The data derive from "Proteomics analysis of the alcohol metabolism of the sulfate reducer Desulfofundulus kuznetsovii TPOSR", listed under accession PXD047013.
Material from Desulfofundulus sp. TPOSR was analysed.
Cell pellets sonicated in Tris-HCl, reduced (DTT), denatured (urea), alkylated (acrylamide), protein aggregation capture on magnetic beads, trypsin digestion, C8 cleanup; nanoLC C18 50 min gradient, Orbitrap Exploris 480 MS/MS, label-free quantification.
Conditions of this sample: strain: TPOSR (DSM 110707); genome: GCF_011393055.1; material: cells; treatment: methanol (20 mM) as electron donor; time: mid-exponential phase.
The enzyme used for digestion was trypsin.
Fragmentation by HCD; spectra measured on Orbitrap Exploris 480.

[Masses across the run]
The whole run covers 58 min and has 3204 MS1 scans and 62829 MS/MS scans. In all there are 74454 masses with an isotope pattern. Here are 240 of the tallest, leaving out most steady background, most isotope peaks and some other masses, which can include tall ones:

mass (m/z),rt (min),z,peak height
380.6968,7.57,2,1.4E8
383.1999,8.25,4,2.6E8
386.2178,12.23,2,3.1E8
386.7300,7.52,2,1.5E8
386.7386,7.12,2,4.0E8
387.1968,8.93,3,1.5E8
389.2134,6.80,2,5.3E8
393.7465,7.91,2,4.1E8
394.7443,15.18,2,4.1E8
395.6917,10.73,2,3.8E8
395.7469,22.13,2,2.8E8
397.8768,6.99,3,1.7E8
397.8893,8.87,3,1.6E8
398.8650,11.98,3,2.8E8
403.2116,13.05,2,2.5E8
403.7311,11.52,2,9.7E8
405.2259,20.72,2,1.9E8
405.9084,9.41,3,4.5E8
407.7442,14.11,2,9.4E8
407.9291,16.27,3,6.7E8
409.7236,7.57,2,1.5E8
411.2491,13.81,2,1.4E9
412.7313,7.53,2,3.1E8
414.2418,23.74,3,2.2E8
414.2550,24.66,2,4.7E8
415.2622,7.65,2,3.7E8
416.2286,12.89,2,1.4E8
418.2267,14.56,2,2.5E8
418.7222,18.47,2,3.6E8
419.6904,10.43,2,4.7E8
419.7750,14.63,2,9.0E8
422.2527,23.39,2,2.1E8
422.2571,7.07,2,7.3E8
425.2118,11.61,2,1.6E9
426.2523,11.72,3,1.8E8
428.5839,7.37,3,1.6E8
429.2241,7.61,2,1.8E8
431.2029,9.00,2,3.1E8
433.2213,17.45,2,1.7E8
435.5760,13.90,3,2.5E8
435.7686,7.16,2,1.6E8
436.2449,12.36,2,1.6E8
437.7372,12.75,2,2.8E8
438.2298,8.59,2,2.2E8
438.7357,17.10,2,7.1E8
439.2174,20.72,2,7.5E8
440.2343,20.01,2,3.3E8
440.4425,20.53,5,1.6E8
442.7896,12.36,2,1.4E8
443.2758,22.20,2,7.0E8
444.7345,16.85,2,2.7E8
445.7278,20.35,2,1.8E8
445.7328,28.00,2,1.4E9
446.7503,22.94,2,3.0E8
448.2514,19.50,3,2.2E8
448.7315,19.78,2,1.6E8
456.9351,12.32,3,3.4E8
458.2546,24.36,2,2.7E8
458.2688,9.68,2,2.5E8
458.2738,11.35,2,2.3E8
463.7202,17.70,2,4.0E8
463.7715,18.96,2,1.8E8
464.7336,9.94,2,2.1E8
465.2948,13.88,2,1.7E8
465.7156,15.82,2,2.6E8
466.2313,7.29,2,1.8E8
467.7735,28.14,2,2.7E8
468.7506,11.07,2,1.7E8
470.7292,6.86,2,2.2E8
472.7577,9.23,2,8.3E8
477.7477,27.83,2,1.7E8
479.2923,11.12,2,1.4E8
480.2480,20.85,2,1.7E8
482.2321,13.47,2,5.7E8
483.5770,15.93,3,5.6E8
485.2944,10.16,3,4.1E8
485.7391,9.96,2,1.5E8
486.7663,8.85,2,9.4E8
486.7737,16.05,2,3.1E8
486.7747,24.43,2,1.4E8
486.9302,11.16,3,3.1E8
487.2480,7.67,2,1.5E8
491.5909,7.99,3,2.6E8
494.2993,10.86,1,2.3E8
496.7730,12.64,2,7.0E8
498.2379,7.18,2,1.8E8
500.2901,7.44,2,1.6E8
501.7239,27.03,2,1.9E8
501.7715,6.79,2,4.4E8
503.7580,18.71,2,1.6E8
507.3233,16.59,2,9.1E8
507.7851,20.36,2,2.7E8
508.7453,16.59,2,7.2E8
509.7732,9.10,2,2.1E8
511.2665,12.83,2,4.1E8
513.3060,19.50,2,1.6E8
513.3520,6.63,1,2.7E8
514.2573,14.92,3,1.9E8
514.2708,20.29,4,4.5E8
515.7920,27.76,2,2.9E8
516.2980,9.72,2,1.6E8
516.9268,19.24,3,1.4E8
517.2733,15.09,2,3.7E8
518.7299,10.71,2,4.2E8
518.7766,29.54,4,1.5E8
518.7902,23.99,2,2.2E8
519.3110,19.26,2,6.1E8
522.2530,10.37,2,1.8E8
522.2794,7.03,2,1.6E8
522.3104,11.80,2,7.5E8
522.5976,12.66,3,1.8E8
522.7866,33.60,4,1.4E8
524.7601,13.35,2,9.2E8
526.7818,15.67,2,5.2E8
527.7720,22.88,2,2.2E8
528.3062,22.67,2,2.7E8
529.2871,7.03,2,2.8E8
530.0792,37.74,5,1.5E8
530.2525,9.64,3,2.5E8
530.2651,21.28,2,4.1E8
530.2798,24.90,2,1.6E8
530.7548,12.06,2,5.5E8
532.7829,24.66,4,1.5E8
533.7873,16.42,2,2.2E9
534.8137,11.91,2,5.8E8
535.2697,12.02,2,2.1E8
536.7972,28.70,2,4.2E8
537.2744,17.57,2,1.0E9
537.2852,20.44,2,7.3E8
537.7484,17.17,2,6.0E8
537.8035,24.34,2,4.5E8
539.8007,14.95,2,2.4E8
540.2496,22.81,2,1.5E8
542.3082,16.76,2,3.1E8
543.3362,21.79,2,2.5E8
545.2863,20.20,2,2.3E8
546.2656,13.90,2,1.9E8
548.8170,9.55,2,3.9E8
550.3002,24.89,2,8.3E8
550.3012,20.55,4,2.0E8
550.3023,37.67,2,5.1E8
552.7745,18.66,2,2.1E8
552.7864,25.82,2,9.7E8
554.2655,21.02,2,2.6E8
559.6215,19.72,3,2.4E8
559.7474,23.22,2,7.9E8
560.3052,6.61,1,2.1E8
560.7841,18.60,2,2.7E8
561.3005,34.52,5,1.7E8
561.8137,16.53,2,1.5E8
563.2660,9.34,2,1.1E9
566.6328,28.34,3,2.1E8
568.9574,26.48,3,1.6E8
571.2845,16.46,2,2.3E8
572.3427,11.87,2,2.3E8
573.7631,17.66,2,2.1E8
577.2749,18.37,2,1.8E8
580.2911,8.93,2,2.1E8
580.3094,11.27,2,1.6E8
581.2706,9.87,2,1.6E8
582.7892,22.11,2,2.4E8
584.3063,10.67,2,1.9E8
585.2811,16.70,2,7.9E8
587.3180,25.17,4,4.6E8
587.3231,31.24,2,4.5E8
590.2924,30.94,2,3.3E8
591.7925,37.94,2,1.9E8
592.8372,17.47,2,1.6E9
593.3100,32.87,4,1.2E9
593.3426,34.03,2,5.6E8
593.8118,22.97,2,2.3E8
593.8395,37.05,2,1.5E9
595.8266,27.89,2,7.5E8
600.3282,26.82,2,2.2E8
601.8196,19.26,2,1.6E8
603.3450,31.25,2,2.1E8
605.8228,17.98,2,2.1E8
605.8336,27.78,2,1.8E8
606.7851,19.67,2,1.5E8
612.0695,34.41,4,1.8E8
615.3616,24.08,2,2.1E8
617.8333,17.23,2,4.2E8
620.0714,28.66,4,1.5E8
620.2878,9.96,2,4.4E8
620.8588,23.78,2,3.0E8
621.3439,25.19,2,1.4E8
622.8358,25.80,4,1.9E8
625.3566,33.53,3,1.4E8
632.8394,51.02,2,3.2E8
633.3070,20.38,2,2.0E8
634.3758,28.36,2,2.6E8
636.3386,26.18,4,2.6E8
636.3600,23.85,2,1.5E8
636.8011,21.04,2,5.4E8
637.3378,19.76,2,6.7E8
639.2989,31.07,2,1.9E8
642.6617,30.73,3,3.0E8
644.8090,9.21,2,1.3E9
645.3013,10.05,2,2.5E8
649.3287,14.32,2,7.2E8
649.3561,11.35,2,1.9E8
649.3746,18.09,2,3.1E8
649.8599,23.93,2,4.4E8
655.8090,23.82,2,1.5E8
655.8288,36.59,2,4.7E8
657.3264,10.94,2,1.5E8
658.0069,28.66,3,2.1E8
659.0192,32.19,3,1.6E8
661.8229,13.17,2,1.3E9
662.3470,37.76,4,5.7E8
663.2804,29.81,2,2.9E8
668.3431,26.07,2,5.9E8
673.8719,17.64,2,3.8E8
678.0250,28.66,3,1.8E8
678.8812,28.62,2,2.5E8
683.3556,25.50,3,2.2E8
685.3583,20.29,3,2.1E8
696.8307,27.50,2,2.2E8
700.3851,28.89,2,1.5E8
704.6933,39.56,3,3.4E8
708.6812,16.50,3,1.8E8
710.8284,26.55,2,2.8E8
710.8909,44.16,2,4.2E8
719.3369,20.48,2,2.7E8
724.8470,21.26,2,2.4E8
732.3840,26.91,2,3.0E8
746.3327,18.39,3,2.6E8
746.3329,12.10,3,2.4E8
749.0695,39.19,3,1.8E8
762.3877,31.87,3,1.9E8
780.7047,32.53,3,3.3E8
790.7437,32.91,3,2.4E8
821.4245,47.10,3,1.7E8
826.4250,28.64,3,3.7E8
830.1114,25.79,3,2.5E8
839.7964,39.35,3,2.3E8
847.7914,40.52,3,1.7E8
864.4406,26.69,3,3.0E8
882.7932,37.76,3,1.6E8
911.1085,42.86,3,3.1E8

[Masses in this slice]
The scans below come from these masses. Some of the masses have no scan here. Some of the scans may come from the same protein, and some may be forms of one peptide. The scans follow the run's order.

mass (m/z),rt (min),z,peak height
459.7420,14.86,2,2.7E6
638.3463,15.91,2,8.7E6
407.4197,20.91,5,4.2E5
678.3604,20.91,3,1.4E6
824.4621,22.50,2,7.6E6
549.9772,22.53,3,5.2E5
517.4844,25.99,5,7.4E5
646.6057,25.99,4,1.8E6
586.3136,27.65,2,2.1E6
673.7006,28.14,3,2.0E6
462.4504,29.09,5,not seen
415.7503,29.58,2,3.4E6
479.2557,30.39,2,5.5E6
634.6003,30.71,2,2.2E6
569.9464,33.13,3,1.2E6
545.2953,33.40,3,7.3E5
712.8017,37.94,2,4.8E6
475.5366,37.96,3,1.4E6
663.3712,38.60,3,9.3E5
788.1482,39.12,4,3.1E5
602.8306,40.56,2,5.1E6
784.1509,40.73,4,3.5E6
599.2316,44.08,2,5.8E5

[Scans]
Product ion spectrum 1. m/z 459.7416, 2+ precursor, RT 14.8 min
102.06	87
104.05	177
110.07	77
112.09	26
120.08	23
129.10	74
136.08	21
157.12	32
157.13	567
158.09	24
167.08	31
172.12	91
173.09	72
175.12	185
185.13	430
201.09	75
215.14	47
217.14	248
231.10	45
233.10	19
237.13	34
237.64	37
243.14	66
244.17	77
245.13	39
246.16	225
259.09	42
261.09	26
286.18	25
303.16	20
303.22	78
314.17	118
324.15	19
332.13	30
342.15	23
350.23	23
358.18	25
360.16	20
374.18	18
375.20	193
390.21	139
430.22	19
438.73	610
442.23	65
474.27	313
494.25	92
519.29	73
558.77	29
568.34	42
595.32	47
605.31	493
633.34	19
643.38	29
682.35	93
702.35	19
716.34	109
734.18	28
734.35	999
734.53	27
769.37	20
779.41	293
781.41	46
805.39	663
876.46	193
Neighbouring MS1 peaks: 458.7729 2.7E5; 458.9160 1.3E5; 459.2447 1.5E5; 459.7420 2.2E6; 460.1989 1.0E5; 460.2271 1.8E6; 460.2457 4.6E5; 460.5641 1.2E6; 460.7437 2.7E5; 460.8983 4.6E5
Best candidate: LAEMVEAR
Certainty: almost certain
Source protein: DRTGG domain-containing protein (SAMN02745219_01258, A0A1M6EN85, Desulfofundulus thermosubterraneus)
Peak labels:
| m/z | ion |
|---|---|
| 175.12 | y1 |
| 246.16 | y2 |
| 375.20 | y3 |
| 474.27 | y4 |
| 237.64 | y4 2+ |
| 605.31 | y5 |
| 303.16 | y5 2+ |
| 734.35 | y6 |
| 805.39 | y7 |
| 185.13 | b2 |
| 314.17 | b3 |
| 158.09 | y1-NH3 |
| 358.18 | y3-NH3 |
| 716.34 | y6-H2O |
| 157.13 | a2 |
| 286.18 | a3 |
| 173.09 | AE-CO internal |
| 201.09 | AE internal |
| 261.09 | EM internal |
| 332.13 | AEM internal |
| 342.15 | EMV-H2O internal |
| 360.16 | EMV internal |
| 102.06 | Imm-E |
| 104.05 | Imm-M |
| 112.09 | Imm-R-NH3 |

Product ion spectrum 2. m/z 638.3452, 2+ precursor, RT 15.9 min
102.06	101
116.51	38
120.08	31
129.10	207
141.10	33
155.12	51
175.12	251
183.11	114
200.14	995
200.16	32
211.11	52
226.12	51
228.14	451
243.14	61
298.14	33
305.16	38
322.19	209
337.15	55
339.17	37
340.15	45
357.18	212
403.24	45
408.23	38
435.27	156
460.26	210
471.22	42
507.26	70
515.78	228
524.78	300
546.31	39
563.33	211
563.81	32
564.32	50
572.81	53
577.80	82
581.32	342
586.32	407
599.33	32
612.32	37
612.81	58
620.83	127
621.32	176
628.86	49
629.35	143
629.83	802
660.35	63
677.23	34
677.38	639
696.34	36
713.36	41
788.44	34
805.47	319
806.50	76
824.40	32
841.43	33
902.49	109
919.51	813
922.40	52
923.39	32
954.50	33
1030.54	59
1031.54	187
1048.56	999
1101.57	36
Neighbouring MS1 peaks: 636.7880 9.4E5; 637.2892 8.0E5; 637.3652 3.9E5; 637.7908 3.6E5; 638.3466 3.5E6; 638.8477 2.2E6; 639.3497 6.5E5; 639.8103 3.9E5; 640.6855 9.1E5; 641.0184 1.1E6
Best candidate: NLENKNQLFR
Certainty: almost certain
Source protein: Adenylosuccinate synthetase (purA, A0A1M6D4E7, Desulfofundulus thermosubterraneus)
Peak labels:
| m/z | ion |
|---|---|
| 175.12 | y1 |
| 322.19 | y2 |
| 435.27 | y3 |
| 563.33 | y4 |
| 677.38 | y5 |
| 805.47 | y6 |
| 403.24 | y6 2+ |
| 919.51 | y7 |
| 460.26 | y7 2+ |
| 1048.56 | y8 |
| 524.78 | y8 2+ |
| 581.32 | y9 2+ |
| 228.14 | b2 |
| 357.18 | b3 |
| 471.22 | b4 |
| 713.36 | b6 |
| 954.50 | b8 |
| 1101.57 | b9 |
| 305.16 | y2-NH3 |
| 546.31 | y4-NH3 |
| 660.35 | y5-NH3 |
| 788.44 | y6-NH3 |
| 902.49 | y7-NH3 |
| 1030.54 | y8-H2O |
| 1031.54 | y8-NH3 |
| 515.78 | y8-H2O 2+ |
| 572.81 | y9-NH3 2+ |
| 211.11 | b2-NH3 |
| 339.17 | b3-H2O |
| 340.15 | b3-NH3 |
| 696.34 | b6-NH3 |
| 824.40 | b7-NH3 |
| 200.14 | a2 |
| 629.83 | precursor-NH3 2+ |
| 102.06 | Imm-E |
| 120.08 | Imm-F |

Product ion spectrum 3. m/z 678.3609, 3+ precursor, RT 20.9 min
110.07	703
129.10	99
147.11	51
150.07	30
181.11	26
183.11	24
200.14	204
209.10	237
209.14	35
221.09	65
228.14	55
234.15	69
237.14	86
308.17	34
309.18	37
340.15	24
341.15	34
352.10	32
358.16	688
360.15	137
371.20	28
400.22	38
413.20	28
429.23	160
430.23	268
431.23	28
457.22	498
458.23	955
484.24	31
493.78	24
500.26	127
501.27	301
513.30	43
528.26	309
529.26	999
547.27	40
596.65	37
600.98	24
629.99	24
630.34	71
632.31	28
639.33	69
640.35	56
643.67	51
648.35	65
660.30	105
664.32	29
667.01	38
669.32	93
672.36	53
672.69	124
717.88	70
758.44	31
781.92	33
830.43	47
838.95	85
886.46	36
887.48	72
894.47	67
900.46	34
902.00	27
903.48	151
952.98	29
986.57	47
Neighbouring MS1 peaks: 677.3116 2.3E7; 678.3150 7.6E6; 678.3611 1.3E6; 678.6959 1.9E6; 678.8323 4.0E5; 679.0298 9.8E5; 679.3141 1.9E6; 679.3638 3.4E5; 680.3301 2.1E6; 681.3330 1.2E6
Relative to scan 2, the neutral mass is about 757.39 Da heavier. Shared peaks include that scan's b2. Moved by the same mass, divided by the ion's charge: scan 2's y6 2+ to 781.92 (y12 2+ here), y7 2+ to 838.95 (y13 2+ here), y8 2+ to 903.48 (y14 2+ here).
Best candidate: NLENKNQLFREIYHSK
Certainty: highly likely
Source protein: Adenylosuccinate synthetase (purA, A0A1M6D4E7, Desulfofundulus thermosubterraneus)
Peak labels:
| m/z | ion |
|---|---|
| 147.11 | y1 |
| 234.15 | y2 |
| 371.20 | y3 |
| 717.88 | y11 2+ |
| 781.92 | y12 2+ |
| 838.95 | y13 2+ |
| 903.48 | y14 2+ |
| 640.35 | y15 3+ |
| 228.14 | b2 |
| 900.46 | b14 2+ |
| 129.10 | y1-H2O |
| 830.43 | y13-NH3 2+ |
| 894.47 | y14-H2O 2+ |
| 340.15 | b3-NH3 |
| 200.14 | a2 |
| 672.36 | precursor-H2O 3+ |
| 672.69 | precursor-NH3 3+ |
| 110.07 | Imm-H |

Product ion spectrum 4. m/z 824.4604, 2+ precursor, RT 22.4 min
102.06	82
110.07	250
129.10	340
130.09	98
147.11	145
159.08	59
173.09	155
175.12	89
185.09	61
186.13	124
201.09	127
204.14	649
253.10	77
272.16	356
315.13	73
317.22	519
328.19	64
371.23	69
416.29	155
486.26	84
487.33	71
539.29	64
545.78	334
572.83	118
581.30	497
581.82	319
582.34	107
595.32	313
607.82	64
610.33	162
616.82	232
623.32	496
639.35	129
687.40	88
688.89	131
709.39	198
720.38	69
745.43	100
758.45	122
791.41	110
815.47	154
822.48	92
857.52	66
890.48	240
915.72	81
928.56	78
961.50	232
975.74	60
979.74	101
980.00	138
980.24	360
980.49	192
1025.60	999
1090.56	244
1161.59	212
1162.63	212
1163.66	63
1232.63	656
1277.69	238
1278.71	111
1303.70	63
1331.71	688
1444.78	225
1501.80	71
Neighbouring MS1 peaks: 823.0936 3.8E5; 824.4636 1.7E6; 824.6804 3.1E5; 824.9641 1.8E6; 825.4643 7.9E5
Best candidate: SALVDHPAVAEAAVIGK
Certainty: almost certain
Source protein: Acetyl-coenzyme A synthetase (acsA, A0A1M6ANU2, Desulfofundulus thermosubterraneus)
Peak labels:
| m/z | ion |
|---|---|
| 147.11 | y1 |
| 204.14 | y2 |
| 317.22 | y3 |
| 416.29 | y4 |
| 487.33 | y5 |
| 687.40 | y7 |
| 758.45 | y8 |
| 857.52 | y9 |
| 928.56 | y10 |
| 1025.60 | y11 |
| 581.82 | y12 2+ |
| 1277.69 | y13 |
| 639.35 | y13 2+ |
| 688.89 | y14 2+ |
| 745.43 | y15 2+ |
| 159.08 | b2 |
| 272.16 | b3 |
| 371.23 | b4 |
| 486.26 | b5 |
| 623.32 | b6 |
| 720.38 | b7 |
| 791.41 | b8 |
| 890.48 | b9 |
| 961.50 | b10 |
| 1090.56 | b11 |
| 545.78 | b11 2+ |
| 1161.59 | b12 |
| 581.30 | b12 2+ |
| 1232.63 | b13 |
| 616.82 | b13 2+ |
| 1331.71 | b14 |
| 1444.78 | b15 |
| 1501.80 | b16 |
| 129.10 | y1-H2O |
| 130.09 | y1-NH3 |
| 186.13 | y2-H2O |
| 572.83 | y12-H2O 2+ |
| 607.82 | b13-H2O 2+ |
| 595.32 | a6 |
| 1303.70 | a14 |
| 815.47 | precursor-H2O 2+ |
| 173.09 | AE-CO internal |
| 201.09 | AE internal |
| 253.10 | DH internal |
| 328.19 | LVD internal |
| 539.29 | PAVAEA internal |
| 102.06 | Imm-E |
| 110.07 | Imm-H |

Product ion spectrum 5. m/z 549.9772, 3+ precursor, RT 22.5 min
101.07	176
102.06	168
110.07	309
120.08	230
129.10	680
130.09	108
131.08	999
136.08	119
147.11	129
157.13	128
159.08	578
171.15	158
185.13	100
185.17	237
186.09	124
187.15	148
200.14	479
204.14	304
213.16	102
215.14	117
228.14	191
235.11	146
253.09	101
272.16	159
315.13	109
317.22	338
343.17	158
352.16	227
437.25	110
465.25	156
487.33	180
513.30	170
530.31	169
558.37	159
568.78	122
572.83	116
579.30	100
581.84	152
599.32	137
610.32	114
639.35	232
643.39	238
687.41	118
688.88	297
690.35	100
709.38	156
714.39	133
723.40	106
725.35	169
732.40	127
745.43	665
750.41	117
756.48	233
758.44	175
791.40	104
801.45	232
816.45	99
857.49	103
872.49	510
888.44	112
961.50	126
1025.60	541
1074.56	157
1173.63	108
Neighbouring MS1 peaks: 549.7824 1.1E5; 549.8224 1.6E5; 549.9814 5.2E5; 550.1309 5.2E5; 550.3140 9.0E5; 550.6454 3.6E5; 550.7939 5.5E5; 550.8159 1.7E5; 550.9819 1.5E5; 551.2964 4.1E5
Same neutral mass as scan 4, in a different charge state and at about the same time. The peaks in common include scan 4's y5, y7, y8, y11, y12 2+, y13 2+, y14 2+ and y15 2+.
Best candidate: SALVDHPAVAEAAVIGK
Certainty: almost certain
Source protein: Acetyl-coenzyme A synthetase (acsA, A0A1M6ANU2, Desulfofundulus thermosubterraneus)
Peak labels:
| m/z | ion |
|---|---|
| 147.11 | y1 |
| 204.14 | y2 |
| 317.22 | y3 |
| 487.33 | y5 |
| 558.37 | y6 |
| 687.41 | y7 |
| 758.44 | y8 |
| 1025.60 | y11 |
| 513.30 | y11 2+ |
| 581.84 | y12 2+ |
| 639.35 | y13 2+ |
| 688.88 | y14 2+ |
| 745.43 | y15 2+ |
| 159.08 | b2 |
| 272.16 | b3 |
| 791.40 | b8 |
| 961.50 | b10 |
| 129.10 | y1-H2O |
| 130.09 | y1-NH3 |
| 572.83 | y12-H2O 2+ |
| 131.08 | a2 |
| 157.13 | AL-CO internal |
| 185.13 | AL internal |
| 185.17 | LV-CO internal |
| 213.16 | LV internal |
| 253.09 | DH internal |
| 343.17 | AEAA internal |
| 352.16 | VDH internal |
| 465.25 | LVDH internal |
| 102.06 | Imm-E |
| 110.07 | Imm-H |

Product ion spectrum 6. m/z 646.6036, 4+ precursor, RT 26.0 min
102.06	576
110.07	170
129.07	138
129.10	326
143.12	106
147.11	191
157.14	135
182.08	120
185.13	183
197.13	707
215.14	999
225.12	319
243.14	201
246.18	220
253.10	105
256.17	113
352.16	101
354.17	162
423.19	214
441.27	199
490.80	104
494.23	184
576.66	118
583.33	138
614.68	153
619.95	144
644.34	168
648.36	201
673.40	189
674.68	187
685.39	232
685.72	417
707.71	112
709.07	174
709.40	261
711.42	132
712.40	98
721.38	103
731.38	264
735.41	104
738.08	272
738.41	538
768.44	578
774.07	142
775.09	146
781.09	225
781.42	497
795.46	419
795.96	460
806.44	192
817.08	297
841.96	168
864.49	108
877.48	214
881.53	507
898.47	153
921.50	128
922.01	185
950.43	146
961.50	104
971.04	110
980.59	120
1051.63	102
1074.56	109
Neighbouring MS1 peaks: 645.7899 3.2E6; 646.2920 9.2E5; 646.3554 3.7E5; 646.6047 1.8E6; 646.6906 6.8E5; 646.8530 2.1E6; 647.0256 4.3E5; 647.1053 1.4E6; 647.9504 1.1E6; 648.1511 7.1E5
Best candidate: EIESALVDHPAVAEAAVIGKAHEVK
Certainty: almost certain
Source protein: Acetyl-coenzyme A synthetase (acsA, A0A1M6ANU2, Desulfofundulus thermosubterraneus)
Peak labels:
| m/z | ion |
|---|---|
| 147.11 | y1 |
| 246.18 | y2 |
| 583.33 | y5 |
| 711.42 | y6 |
| 768.44 | y7 |
| 881.53 | y8 |
| 441.27 | y8 2+ |
| 980.59 | y9 |
| 490.80 | y9 2+ |
| 1051.63 | y10 |
| 795.46 | y16 2+ |
| 921.50 | y18 2+ |
| 614.68 | y18 3+ |
| 971.04 | y19 2+ |
| 685.39 | y20 3+ |
| 709.07 | y21 3+ |
| 738.08 | y22 3+ |
| 781.09 | y23 3+ |
| 243.14 | b2 |
| 129.10 | y1-H2O |
| 738.41 | y15-NH3 2+ |
| 225.12 | b2-H2O |
| 354.17 | b3-H2O |
| 102.06 | a1 |
| 215.14 | a2 |
| 157.14 | AL-CO internal |
| 185.13 | AL internal |
| 253.10 | DH internal |
| 352.16 | VDH internal |
| 110.07 | Imm-H |
| 685.72 | y20 3+ M+1 |
| 709.40 | y21 3+ M+1 |
| 781.42 | y23 3+ M+1 |
| 795.96 | y16 2+ M+1 |
| 922.01 | y18 2+ M+1 |

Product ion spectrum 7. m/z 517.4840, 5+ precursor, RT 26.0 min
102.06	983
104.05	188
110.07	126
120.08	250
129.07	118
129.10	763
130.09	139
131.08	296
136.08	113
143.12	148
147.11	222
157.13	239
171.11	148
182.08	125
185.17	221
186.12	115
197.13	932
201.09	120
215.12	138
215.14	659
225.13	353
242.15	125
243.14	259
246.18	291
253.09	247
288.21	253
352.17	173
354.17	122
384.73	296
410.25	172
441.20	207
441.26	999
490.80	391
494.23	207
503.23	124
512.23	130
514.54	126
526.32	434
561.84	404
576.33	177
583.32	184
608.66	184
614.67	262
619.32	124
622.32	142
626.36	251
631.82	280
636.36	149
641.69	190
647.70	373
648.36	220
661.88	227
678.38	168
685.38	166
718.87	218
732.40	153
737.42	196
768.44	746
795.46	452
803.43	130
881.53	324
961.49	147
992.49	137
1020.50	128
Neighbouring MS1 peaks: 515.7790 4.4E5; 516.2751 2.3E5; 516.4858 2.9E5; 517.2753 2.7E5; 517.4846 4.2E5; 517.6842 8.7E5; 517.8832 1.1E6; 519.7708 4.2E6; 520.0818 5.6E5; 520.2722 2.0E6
Same neutral mass as scan 6, in a different charge state and at about the same time. The peaks in common include that scan's y5, y7, y8, y8 2+, y9 2+, y16 2+, y18 3+ and y20 3+.
Best candidate: EIESALVDHPAVAEAAVIGKAHEVK
Certainty: almost certain
Source protein: Acetyl-coenzyme A synthetase (acsA, A0A1M6ANU2, Desulfofundulus thermosubterraneus)
Peak labels:
| m/z | ion |
|---|---|
| 147.11 | y1 |
| 246.18 | y2 |
| 583.32 | y5 |
| 768.44 | y7 |
| 384.73 | y7 2+ |
| 881.53 | y8 |
| 441.26 | y8 2+ |
| 490.80 | y9 2+ |
| 526.32 | y10 2+ |
| 561.84 | y11 2+ |
| 626.36 | y12 2+ |
| 661.88 | y13 2+ |
| 795.46 | y16 2+ |
| 576.33 | y17 3+ |
| 614.67 | y18 3+ |
| 647.70 | y19 3+ |
| 685.38 | y20 3+ |
| 243.14 | b2 |
| 129.10 | y1-H2O |
| 130.09 | y1-NH3 |
| 225.13 | b2-H2O |
| 354.17 | b3-H2O |
| 441.20 | b4-H2O |
| 512.23 | b5-H2O |
| 622.32 | b12-H2O 2+ |
| 102.06 | a1 |
| 215.14 | a2 |
| 143.12 | AV-CO internal |
| 171.11 | AV internal |
| 186.12 | GK internal |
| 201.09 | AE internal |
| 242.15 | AVA internal |
| 253.09 | DH internal |
| 352.17 | VDH internal |
| 110.07 | Imm-H |

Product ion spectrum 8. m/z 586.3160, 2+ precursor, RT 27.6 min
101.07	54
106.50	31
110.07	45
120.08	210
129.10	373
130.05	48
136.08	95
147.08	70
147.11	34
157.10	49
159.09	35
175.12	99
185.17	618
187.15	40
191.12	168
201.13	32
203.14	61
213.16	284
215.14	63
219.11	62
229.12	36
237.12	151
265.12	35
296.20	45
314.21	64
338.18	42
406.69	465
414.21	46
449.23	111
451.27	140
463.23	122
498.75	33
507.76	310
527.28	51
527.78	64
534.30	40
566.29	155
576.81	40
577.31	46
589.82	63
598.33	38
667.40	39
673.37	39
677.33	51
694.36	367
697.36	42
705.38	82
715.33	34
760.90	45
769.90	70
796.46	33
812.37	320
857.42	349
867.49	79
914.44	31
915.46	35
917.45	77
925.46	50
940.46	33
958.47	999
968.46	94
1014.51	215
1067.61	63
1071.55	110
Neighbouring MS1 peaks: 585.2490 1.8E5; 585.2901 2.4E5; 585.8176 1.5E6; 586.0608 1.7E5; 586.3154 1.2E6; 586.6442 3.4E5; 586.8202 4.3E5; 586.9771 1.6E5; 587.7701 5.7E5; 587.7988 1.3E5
Best candidate: VLTYQDLYR selected as M+1
Certainty: almost certain
Source protein: Acetyl-coenzyme A synthetase (acsA, A0A1M6ANU2, Desulfofundulus thermosubterraneus)
Peak labels:
| m/z | ion |
|---|---|
| 175.12 | y1 |
| 338.18 | y2 |
| 451.27 | y3 |
| 566.29 | y4 |
| 694.36 | y5 |
| 857.42 | y6 |
| 958.47 | y7 |
| 1071.55 | y8 |
| 213.16 | b2 |
| 314.21 | b3 |
| 677.33 | y5-NH3 |
| 940.46 | y7-H2O |
| 527.28 | y8-H2O 2+ |
| 296.20 | b3-H2O |
| 185.17 | a2 |
| 576.81 | precursor-H2O 2+ |
| 187.15 | LT-CO internal |
| 201.13 | DL-CO internal |
| 215.14 | LT internal |
| 229.12 | DL internal |
| 237.12 | TY-CO internal |
| 265.12 | TY internal |
| 101.07 | Imm-Q |
| 136.08 | Imm-Y |
| 527.78 | y8-H2O 2+ M+1 |
| 577.31 | precursor-H2O 2+ M+1 |

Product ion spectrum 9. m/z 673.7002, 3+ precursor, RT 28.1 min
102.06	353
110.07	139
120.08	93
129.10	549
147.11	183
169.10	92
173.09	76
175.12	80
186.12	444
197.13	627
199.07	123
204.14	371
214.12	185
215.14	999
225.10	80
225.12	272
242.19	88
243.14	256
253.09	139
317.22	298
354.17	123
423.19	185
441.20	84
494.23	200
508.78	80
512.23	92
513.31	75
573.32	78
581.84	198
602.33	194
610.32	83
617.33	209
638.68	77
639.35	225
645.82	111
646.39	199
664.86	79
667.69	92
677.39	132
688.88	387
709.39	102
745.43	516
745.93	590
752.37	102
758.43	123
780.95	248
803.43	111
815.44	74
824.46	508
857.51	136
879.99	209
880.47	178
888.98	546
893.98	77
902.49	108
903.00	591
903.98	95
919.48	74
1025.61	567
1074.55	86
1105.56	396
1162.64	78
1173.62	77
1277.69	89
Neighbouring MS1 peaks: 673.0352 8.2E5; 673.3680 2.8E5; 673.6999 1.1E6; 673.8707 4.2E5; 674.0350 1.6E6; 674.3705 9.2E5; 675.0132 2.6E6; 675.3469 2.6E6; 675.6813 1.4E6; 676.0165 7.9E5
Against scan 5, the neutral mass is about 371.17 Da heavier. Recurring here: scan 5's y2, y3, y11, y11 2+, y12 2+, y13 2+, y14 2+ and y15 2+.
Best candidate: EIESALVDHPAVAEAAVIGK
Certainty: almost certain
Source protein: Acetyl-coenzyme A synthetase (acsA, A0A1M6ANU2, Desulfofundulus thermosubterraneus)
Peak labels:
| m/z | ion |
|---|---|
| 147.11 | y1 |
| 204.14 | y2 |
| 317.22 | y3 |
| 857.51 | y9 |
| 1025.61 | y11 |
| 513.31 | y11 2+ |
| 581.84 | y12 2+ |
| 1277.69 | y13 |
| 639.35 | y13 2+ |
| 688.88 | y14 2+ |
| 745.43 | y15 2+ |
| 780.95 | y16 2+ |
| 824.46 | y17 2+ |
| 888.98 | y18 2+ |
| 243.14 | b2 |
| 129.10 | y1-H2O |
| 186.12 | y2-H2O |
| 573.32 | y12-NH3 2+ |
| 880.47 | y18-NH3 2+ |
| 225.12 | b2-H2O |
| 354.17 | b3-H2O |
| 441.20 | b4-H2O |
| 102.06 | a1 |
| 215.14 | a2 |
| 169.10 | PA internal |
| 225.10 | DH-CO internal |
| 253.09 | DH internal |
| 110.07 | Imm-H |
| 745.93 | y15 2+ M+1 |

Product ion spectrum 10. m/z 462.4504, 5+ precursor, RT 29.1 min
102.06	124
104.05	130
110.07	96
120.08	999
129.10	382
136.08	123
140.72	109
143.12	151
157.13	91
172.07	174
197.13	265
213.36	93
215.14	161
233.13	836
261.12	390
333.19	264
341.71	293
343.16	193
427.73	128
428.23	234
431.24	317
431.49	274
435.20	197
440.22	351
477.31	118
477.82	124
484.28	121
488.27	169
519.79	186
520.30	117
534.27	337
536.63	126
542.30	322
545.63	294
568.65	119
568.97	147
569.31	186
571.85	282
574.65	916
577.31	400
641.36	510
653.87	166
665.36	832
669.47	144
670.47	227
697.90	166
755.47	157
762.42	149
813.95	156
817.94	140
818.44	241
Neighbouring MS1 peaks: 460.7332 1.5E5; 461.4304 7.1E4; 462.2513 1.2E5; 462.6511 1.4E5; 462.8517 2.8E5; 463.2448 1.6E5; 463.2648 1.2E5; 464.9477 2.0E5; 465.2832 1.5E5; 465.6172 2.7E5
Best candidate: VGEGPFPTELKDALGDHIRTR
Certainty: almost certain
Source protein: Adenylosuccinate synthetase (purA, A0A1M6D4E7, Desulfofundulus thermosubterraneus)
Peak labels:
| m/z | ion |
|---|---|
| 341.71 | y5 2+ |
| 427.73 | y7 2+ |
| 484.28 | y8 2+ |
| 519.79 | y9 2+ |
| 577.31 | y10 2+ |
| 641.36 | y11 2+ |
| 697.90 | y12 2+ |
| 762.42 | y13 2+ |
| 542.30 | y14 3+ |
| 574.65 | y15 3+ |
| 343.16 | b4 |
| 440.22 | b5 |
| 569.31 | b11-H2O 2+ |
| 129.10 | a2 |
| 102.06 | Imm-E |
| 110.07 | Imm-H |
| 120.08 | Imm-F |

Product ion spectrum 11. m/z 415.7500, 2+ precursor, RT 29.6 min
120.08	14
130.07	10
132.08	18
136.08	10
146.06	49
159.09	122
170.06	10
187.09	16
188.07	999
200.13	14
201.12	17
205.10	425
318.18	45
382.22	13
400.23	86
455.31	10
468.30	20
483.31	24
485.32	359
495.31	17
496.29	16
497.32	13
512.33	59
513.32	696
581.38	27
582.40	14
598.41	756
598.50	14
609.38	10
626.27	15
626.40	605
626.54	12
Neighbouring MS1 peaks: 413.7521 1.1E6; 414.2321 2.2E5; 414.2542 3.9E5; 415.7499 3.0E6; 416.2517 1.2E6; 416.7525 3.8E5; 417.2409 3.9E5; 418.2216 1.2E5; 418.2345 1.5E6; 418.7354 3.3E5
Best candidate: TRAAIIW
Certainty: highly likely
Source protein: a variant or close relative of Acetyl-coenzyme A synthetase (acsA, A0A1M6ANU2, Desulfofundulus thermosubterraneus)
Peak labels:
| m/z | ion |
|---|---|
| 205.10 | y1 |
| 318.18 | y2 |
| 400.23 | b4 |
| 513.32 | b5 |
| 626.40 | b6 |
| 187.09 | y1-H2O |
| 382.22 | b4-H2O |
| 495.31 | b5-H2O |
| 496.29 | b5-NH3 |
| 609.38 | b6-NH3 |
| 485.32 | a5 |
| 598.41 | a6 |
| 159.09 | Imm-W |

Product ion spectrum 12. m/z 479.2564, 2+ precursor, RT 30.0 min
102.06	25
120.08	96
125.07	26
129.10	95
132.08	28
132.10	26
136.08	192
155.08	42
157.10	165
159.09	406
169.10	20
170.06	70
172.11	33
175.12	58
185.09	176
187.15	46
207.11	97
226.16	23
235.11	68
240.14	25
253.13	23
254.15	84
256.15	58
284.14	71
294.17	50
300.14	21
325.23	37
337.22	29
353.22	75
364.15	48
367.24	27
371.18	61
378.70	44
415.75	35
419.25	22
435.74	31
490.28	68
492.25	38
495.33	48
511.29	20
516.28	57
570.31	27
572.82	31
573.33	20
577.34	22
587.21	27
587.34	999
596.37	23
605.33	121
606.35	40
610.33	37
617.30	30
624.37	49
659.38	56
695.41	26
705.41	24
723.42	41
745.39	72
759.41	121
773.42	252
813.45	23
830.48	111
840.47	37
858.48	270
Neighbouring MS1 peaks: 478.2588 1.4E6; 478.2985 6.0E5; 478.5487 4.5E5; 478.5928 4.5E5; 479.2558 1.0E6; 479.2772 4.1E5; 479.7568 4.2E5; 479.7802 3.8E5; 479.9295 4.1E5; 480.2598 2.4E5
Best candidate: SPWPAMLR
Certainty: almost certain
Source protein: Acetyl-coenzyme A synthetase (acsA, A0A1M6ANU2, Desulfofundulus thermosubterraneus)
Peak labels:
| m/z | ion |
|---|---|
| 175.12 | y1 |
| 419.25 | y3 |
| 490.28 | y4 |
| 587.34 | y5 |
| 294.17 | y5 2+ |
| 773.42 | y6 |
| 435.74 | y7 2+ |
| 185.09 | b2 |
| 371.18 | b3 |
| 570.31 | y5-NH3 |
| 378.70 | y6-NH3 2+ |
| 157.10 | a2 |
| 169.10 | PA internal |
| 256.15 | PW-CO internal |
| 284.14 | PW internal |
| 300.14 | PAM internal |
| 159.09 | Imm-W |

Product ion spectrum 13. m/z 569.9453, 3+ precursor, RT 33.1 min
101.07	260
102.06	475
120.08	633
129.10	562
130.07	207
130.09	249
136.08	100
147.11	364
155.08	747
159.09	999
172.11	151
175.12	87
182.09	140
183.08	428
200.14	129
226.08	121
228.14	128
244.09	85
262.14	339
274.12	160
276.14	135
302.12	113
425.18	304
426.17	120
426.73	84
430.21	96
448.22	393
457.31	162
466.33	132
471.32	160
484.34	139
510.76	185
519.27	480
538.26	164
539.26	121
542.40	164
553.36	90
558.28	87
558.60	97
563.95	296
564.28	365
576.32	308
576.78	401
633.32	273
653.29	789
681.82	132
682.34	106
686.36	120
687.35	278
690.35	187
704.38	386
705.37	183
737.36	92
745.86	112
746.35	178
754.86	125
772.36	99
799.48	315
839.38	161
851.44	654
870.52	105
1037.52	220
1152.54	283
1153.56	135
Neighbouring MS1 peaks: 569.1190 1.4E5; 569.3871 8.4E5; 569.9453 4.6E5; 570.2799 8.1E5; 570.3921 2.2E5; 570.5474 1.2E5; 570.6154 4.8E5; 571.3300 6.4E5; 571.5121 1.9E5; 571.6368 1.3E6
Best candidate: QAENLDWFQKWDK
Certainty: almost certain
Source protein: Acetyl-coenzyme A synthetase (acsA, A0A1M6ANU2, Desulfofundulus thermosubterraneus)
Peak labels:
| m/z | ion |
|---|---|
| 147.11 | y1 |
| 262.14 | y2 |
| 448.22 | y3 |
| 576.32 | y4 |
| 704.38 | y5 |
| 851.44 | y6 |
| 1037.52 | y7 |
| 519.27 | y7 2+ |
| 1152.54 | y8 |
| 576.78 | y8 2+ |
| 633.32 | y9 2+ |
| 690.35 | y10 2+ |
| 754.86 | y11 2+ |
| 129.10 | y1-H2O |
| 130.09 | y1-NH3 |
| 430.21 | y3-H2O |
| 686.36 | y5-H2O |
| 687.35 | y5-NH3 |
| 510.76 | y7-NH3 2+ |
| 681.82 | y10-NH3 2+ |
| 745.86 | y11-H2O 2+ |
| 746.35 | y11-NH3 2+ |
| 182.09 | b2-H2O |
| 183.08 | b2-NH3 |
| 425.18 | b4-H2O |
| 426.17 | b4-NH3 |
| 538.26 | b5-H2O |
| 653.29 | b6-H2O |
| 839.38 | b7-H2O |
| 772.36 | b12-H2O 2+ |
| 101.07 | a1 |
| 172.11 | a2 |
| 563.95 | precursor-H2O 3+ |
| 564.28 | precursor-NH3 3+ |
| 200.14 | NL-CO internal |
| 226.08 | EN-H2O internal |
| 228.14 | NL internal |
| 244.09 | EN internal |
| 274.12 | DW-CO internal |
| 276.14 | FQ internal |
| 302.12 | DW internal |
| 102.06 | Imm-E |
| 120.08 | Imm-F |
| 159.09 | Imm-W |

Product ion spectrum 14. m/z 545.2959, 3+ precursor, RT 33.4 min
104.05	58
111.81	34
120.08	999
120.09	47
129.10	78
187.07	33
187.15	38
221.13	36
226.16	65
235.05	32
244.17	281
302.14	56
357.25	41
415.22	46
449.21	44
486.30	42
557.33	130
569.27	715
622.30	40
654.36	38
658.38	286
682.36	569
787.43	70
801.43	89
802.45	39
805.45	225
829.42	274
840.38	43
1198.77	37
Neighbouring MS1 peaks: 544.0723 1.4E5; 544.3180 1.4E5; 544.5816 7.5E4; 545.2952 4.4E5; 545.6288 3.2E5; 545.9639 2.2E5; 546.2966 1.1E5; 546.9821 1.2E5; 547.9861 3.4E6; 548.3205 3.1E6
Best candidate: ARPEDIFFTAELPK
Certainty: almost certain
Source protein: Acetyl-coenzyme A synthetase (acsA, A0A1M6ANU2, Desulfofundulus thermosubterraneus)
Peak labels:
| m/z | ion |
|---|---|
| 244.17 | y2 |
| 357.25 | y3 |
| 486.30 | y4 |
| 557.33 | y5 |
| 658.38 | y6 |
| 805.45 | y7 |
| 569.27 | b5 |
| 682.36 | b6 |
| 829.42 | b7 |
| 129.10 | y1-H2O |
| 226.16 | y2-H2O |
| 787.43 | y7-H2O |
| 654.36 | a6 |
| 801.43 | a7 |
| 302.14 | TAE internal |
| 415.22 | TAEL internal |
| 120.08 | Imm-F |

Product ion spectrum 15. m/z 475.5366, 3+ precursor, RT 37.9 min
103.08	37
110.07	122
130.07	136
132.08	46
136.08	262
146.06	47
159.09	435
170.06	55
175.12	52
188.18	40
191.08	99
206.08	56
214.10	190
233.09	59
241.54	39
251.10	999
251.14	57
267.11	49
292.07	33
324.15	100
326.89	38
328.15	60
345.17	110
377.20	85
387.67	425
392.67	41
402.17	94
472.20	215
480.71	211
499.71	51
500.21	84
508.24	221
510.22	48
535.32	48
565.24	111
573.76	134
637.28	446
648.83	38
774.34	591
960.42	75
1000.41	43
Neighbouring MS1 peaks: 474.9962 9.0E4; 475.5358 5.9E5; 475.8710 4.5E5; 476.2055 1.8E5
Best candidate: DYWWHEMMAR
Certainty: almost certain
Source protein: Acetyl-coenzyme A synthetase (acsA, A0A1M6ANU2, Desulfofundulus thermosubterraneus)
Peak labels:
| m/z | ion |
|---|---|
| 175.12 | y1 |
| 377.20 | y3 |
| 508.24 | y4 |
| 637.28 | y5 |
| 774.34 | y6 |
| 387.67 | y6 2+ |
| 960.42 | y7 |
| 480.71 | y7 2+ |
| 573.76 | y8 2+ |
| 472.20 | y7-NH3 2+ |
| 565.24 | y8-NH3 2+ |
| 251.10 | a2 |
| 267.11 | HE internal |
| 324.15 | WH internal |
| 510.22 | WWH internal |
| 110.07 | Imm-H |
| 136.08 | Imm-Y |
| 159.09 | Imm-W |

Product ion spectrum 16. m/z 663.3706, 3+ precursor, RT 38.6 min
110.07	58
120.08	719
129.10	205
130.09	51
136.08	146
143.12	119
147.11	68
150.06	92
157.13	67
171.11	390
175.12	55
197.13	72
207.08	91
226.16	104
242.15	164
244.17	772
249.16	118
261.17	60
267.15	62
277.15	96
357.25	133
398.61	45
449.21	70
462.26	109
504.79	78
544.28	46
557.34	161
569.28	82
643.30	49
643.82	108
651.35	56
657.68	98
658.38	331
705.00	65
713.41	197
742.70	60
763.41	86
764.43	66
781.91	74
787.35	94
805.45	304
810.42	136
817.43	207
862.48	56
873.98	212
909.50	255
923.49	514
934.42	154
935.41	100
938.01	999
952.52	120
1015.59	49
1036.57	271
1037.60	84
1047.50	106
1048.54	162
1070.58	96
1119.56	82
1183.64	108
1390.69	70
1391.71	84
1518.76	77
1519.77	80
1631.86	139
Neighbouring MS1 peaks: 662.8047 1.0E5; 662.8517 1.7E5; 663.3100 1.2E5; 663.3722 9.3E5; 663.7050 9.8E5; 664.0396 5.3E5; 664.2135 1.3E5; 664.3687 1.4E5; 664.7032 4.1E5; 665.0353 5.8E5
Compared with scan 14, this peptide measures about 354.22 Da heavier. Recurring here: scan 14's y2, y3, y5, y6 and y7. Moved by the same mass: that scan's b5 to 923.49 (b9 here), b6 to 1036.57 (b10 here), b7 to 1183.64 (b11 here).
Best candidate: IGALARPEDIFFTAELPK
Certainty: almost certain
Source protein: Acetyl-coenzyme A synthetase (acsA, A0A1M6ANU2, Desulfofundulus thermosubterraneus)
Peak labels:
| m/z | ion |
|---|---|
| 147.11 | y1 |
| 244.17 | y2 |
| 357.25 | y3 |
| 557.34 | y5 |
| 658.38 | y6 |
| 805.45 | y7 |
| 952.52 | y8 |
| 781.91 | y13 2+ |
| 817.43 | y14 2+ |
| 873.98 | y15 2+ |
| 909.50 | y16 2+ |
| 938.01 | y17 2+ |
| 171.11 | b2 |
| 242.15 | b3 |
| 923.49 | b9 |
| 462.26 | b9 2+ |
| 1036.57 | b10 |
| 1183.64 | b11 |
| 1631.86 | b15 |
| 129.10 | y1-H2O |
| 130.09 | y1-NH3 |
| 226.16 | y2-H2O |
| 143.12 | a2 |
| 657.68 | precursor-NH3 3+ |
| 449.21 | FTAE internal |
| 120.08 | Imm-F |

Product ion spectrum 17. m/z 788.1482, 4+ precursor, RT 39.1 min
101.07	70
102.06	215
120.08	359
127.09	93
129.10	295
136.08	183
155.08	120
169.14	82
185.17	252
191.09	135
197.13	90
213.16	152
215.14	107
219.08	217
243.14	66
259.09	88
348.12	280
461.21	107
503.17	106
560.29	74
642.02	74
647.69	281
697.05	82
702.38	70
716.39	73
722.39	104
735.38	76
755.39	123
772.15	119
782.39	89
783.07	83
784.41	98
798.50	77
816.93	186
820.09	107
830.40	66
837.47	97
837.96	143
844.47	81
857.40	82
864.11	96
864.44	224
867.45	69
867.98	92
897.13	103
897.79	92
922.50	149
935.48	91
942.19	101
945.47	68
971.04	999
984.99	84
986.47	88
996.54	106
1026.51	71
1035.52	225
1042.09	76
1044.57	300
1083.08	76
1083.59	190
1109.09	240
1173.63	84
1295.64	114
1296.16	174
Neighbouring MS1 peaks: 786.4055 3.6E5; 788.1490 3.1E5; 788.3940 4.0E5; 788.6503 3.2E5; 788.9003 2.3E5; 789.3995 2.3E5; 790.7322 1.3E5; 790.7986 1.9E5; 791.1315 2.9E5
Best candidate: M(ox)AELVDEEEFPGLLERNLENKNQLFR
Certainty: highly likely
Source protein: Adenylosuccinate synthetase (purA, A0A1M6D4E7, Desulfofundulus thermosubterraneus)
Peak labels:
| m/z | ion |
|---|---|
| 716.39 | y11 2+ |
| 837.47 | y13 2+ |
| 922.50 | y15 2+ |
| 971.04 | y16 2+ |
| 647.69 | y16 3+ |
| 1044.57 | y17 2+ |
| 1109.09 | y18 2+ |
| 1173.63 | y19 2+ |
| 1295.64 | y21 2+ |
| 864.11 | y21 3+ |
| 897.13 | y22 3+ |
| 219.08 | b2 |
| 348.12 | b3 |
| 461.21 | b4 |
| 155.08 | b2-CH4SO |
| 191.09 | a2 |
| 772.15 | precursor-CH4SO 4+ |
| 503.17 | DEEE internal |
| 101.07 | Imm-Q |
| 102.06 | Imm-E |
| 120.08 | Imm-F |

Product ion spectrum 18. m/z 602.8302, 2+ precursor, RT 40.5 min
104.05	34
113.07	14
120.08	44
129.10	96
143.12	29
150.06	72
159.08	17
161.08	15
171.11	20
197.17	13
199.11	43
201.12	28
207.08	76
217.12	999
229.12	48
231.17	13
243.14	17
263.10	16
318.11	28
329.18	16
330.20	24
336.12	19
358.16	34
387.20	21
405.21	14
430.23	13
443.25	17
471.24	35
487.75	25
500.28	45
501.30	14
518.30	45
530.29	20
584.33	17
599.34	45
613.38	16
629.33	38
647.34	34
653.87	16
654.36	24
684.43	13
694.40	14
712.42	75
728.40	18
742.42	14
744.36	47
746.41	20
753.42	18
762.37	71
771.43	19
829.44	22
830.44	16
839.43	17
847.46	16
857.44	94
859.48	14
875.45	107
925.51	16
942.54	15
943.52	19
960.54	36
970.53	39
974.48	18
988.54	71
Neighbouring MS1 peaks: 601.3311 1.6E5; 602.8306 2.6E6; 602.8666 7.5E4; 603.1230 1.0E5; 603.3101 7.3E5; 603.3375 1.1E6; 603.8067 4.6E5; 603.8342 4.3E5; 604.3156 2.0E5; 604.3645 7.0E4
Best candidate: EFKLEDILPT
Certainty: almost certain
Source protein: Adenylosuccinate synthetase (purA, A0A1M6D4E7, Desulfofundulus thermosubterraneus)
Peak labels:
| m/z | ion |
|---|---|
| 217.12 | y2 |
| 330.20 | y3 |
| 405.21 | b3 |
| 518.30 | b4 |
| 647.34 | b5 |
| 762.37 | b6 |
| 875.45 | b7 |
| 988.54 | b8 |
| 199.11 | y2-H2O |
| 387.20 | b3-H2O |
| 500.28 | b4-H2O |
| 629.33 | b5-H2O |
| 744.36 | b6-H2O |
| 857.44 | b7-H2O |
| 970.53 | b8-H2O |
| 847.46 | a7 |
| 960.54 | a8 |
| 201.12 | DI-CO internal |
| 229.12 | DI internal |
| 243.14 | LE internal |
| 358.16 | LED internal |
| 471.24 | LEDI internal |
| 120.08 | Imm-F |

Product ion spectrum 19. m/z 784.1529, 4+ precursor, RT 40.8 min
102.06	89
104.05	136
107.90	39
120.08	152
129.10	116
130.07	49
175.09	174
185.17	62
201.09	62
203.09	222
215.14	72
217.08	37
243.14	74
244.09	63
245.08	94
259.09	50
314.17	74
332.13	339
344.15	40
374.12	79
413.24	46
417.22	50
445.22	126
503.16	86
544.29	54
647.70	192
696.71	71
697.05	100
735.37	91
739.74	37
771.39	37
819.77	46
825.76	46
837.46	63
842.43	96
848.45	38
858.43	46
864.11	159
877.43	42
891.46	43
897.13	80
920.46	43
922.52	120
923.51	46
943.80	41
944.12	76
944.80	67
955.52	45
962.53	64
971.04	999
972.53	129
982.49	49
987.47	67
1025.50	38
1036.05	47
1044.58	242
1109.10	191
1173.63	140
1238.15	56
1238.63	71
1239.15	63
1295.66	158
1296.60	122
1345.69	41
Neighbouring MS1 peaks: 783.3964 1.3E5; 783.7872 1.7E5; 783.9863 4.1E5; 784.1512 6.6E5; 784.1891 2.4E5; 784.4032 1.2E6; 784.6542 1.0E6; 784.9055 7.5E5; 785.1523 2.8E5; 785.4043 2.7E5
Relative to scan 17, the neutral mass is about 15.98 Da lighter. The peaks in common include that scan's y16 2+, y16 3+, y17 2+, y18 2+, y19 2+, y21 2+, y21 3+ and y22 3+. Shifted by that mass: that scan's b4 to 445.22.
Best candidate: MAELVDEEEFPGLLERNLENKNQLFR
Certainty: highly likely
Source protein: Adenylosuccinate synthetase (purA, A0A1M6D4E7, Desulfofundulus thermosubterraneus)
Peak labels:
| m/z | ion |
|---|---|
| 837.46 | y13 2+ |
| 922.52 | y15 2+ |
| 971.04 | y16 2+ |
| 647.70 | y16 3+ |
| 1044.58 | y17 2+ |
| 696.71 | y17 3+ |
| 1109.10 | y18 2+ |
| 739.74 | y18 3+ |
| 1173.63 | y19 2+ |
| 1238.15 | y20 2+ |
| 825.76 | y20 3+ |
| 1295.66 | y21 2+ |
| 864.11 | y21 3+ |
| 897.13 | y22 3+ |
| 203.09 | b2 |
| 332.13 | b3 |
| 445.22 | b4 |
| 544.29 | b5 |
| 962.53 | y16-NH3 2+ |
| 175.09 | a2 |
| 417.22 | a4 |
| 201.09 | AE internal |
| 215.14 | EL-CO internal |
| 217.08 | DE-CO internal |
| 243.14 | EL internal |
| 244.09 | EN internal |
| 245.08 | DE internal |
| 259.09 | EE internal |
| 314.17 | AEL internal |
| 344.15 | VDE internal |
| 413.24 | AELV internal |
| 503.16 | DEEE internal |
| 102.06 | Imm-E |
| 104.05 | Imm-M |
| 120.08 | Imm-F |
| 697.05 | y17 3+ M+1 |

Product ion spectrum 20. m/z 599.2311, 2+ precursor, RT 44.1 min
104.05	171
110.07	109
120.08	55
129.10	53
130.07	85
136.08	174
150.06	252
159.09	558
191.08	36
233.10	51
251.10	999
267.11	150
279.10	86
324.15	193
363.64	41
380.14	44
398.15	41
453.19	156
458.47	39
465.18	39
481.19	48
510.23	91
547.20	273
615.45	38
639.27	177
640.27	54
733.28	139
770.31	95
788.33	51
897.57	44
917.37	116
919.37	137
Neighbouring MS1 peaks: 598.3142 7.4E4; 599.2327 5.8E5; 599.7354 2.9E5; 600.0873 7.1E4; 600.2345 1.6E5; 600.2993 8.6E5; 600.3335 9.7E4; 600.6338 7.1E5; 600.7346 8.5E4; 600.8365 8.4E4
Compared with scan 15, the neutral mass is about 227.14 Da lighter. Moved by the same mass: scan 15's y3 to 150.06 (y1 here), y6 to 547.20 (y4 here), y7 to 733.28 (y5 here).
Best candidate: DYWWHEMM
Certainty: almost certain
Source protein: Acetyl-coenzyme A synthetase (acsA, A0A1M6ANU2, Desulfofundulus thermosubterraneus)
Peak labels:
| m/z | ion |
|---|---|
| 150.06 | y1 |
| 547.20 | y4 |
| 733.28 | y5 |
| 919.37 | y6 |
| 279.10 | b2 |
| 465.18 | b3 |
| 788.33 | b5 |
| 917.37 | b6 |
| 770.31 | b5-H2O |
| 251.10 | a2 |
| 267.11 | HE internal |
| 324.15 | WH internal |
| 453.19 | WHE internal |
| 510.23 | WWH internal |
| 639.27 | WWHE internal |
| 104.05 | Imm-M |
| 110.07 | Imm-H |
| 136.08 | Imm-Y |
| 159.09 | Imm-W |

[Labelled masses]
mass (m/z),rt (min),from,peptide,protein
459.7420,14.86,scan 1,LAEMVEAR,DRTGG domain-containing protein (A0A1M6EN85)
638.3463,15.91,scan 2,NLENKNQLFR,purA
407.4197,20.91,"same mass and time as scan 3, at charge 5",NLENKNQLFREIYHSK,purA
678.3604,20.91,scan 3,NLENKNQLFREIYHSK,purA
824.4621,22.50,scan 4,SALVDHPAVAEAAVIGK,acsA
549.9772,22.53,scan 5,SALVDHPAVAEAAVIGK,acsA
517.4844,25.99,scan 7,EIESALVDHPAVAEAAVIGKAHEVK,acsA
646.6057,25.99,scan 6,EIESALVDHPAVAEAAVIGKAHEVK,acsA
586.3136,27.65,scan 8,VLTYQDLYR selected as M+1,acsA
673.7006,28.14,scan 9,EIESALVDHPAVAEAAVIGK,acsA
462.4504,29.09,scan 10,VGEGPFPTELKDALGDHIRTR,purA
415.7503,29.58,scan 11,TRAAIIW,a variant or close relative of acsA
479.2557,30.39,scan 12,SPWPAMLR,acsA
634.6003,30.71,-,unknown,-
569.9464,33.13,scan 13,QAENLDWFQKWDK,acsA
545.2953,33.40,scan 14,ARPEDIFFTAELPK,acsA
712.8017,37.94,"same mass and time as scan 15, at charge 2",DYWWHEMMAR,acsA
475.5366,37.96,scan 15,DYWWHEMMAR,acsA
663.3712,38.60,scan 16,IGALARPEDIFFTAELPK,acsA
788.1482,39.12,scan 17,M(ox)AELVDEEEFPGLLERNLENKNQLFR,purA
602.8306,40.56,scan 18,EFKLEDILPT,purA
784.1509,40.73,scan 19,MAELVDEEEFPGLLERNLENKNQLFR,purA
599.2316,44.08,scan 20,DYWWHEMM,acsA

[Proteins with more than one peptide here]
- Scans 2, 3, 10, 17, 18 and 19: 5 peptides of Adenylosuccinate synthetase (purA, A0A1M6D4E7, Desulfofundulus thermosubterraneus). These scans cover residues 147-188 and 272-292 of its 427 residues.
- Scans 4, 5, 6, 7, 8, 9, 11, 12, 13, 14, 15, 16 and 20: 11 peptides of Acetyl-coenzyme A synthetase (acsA, A0A1M6ANU2, Desulfofundulus thermosubterraneus) or of its close relatives.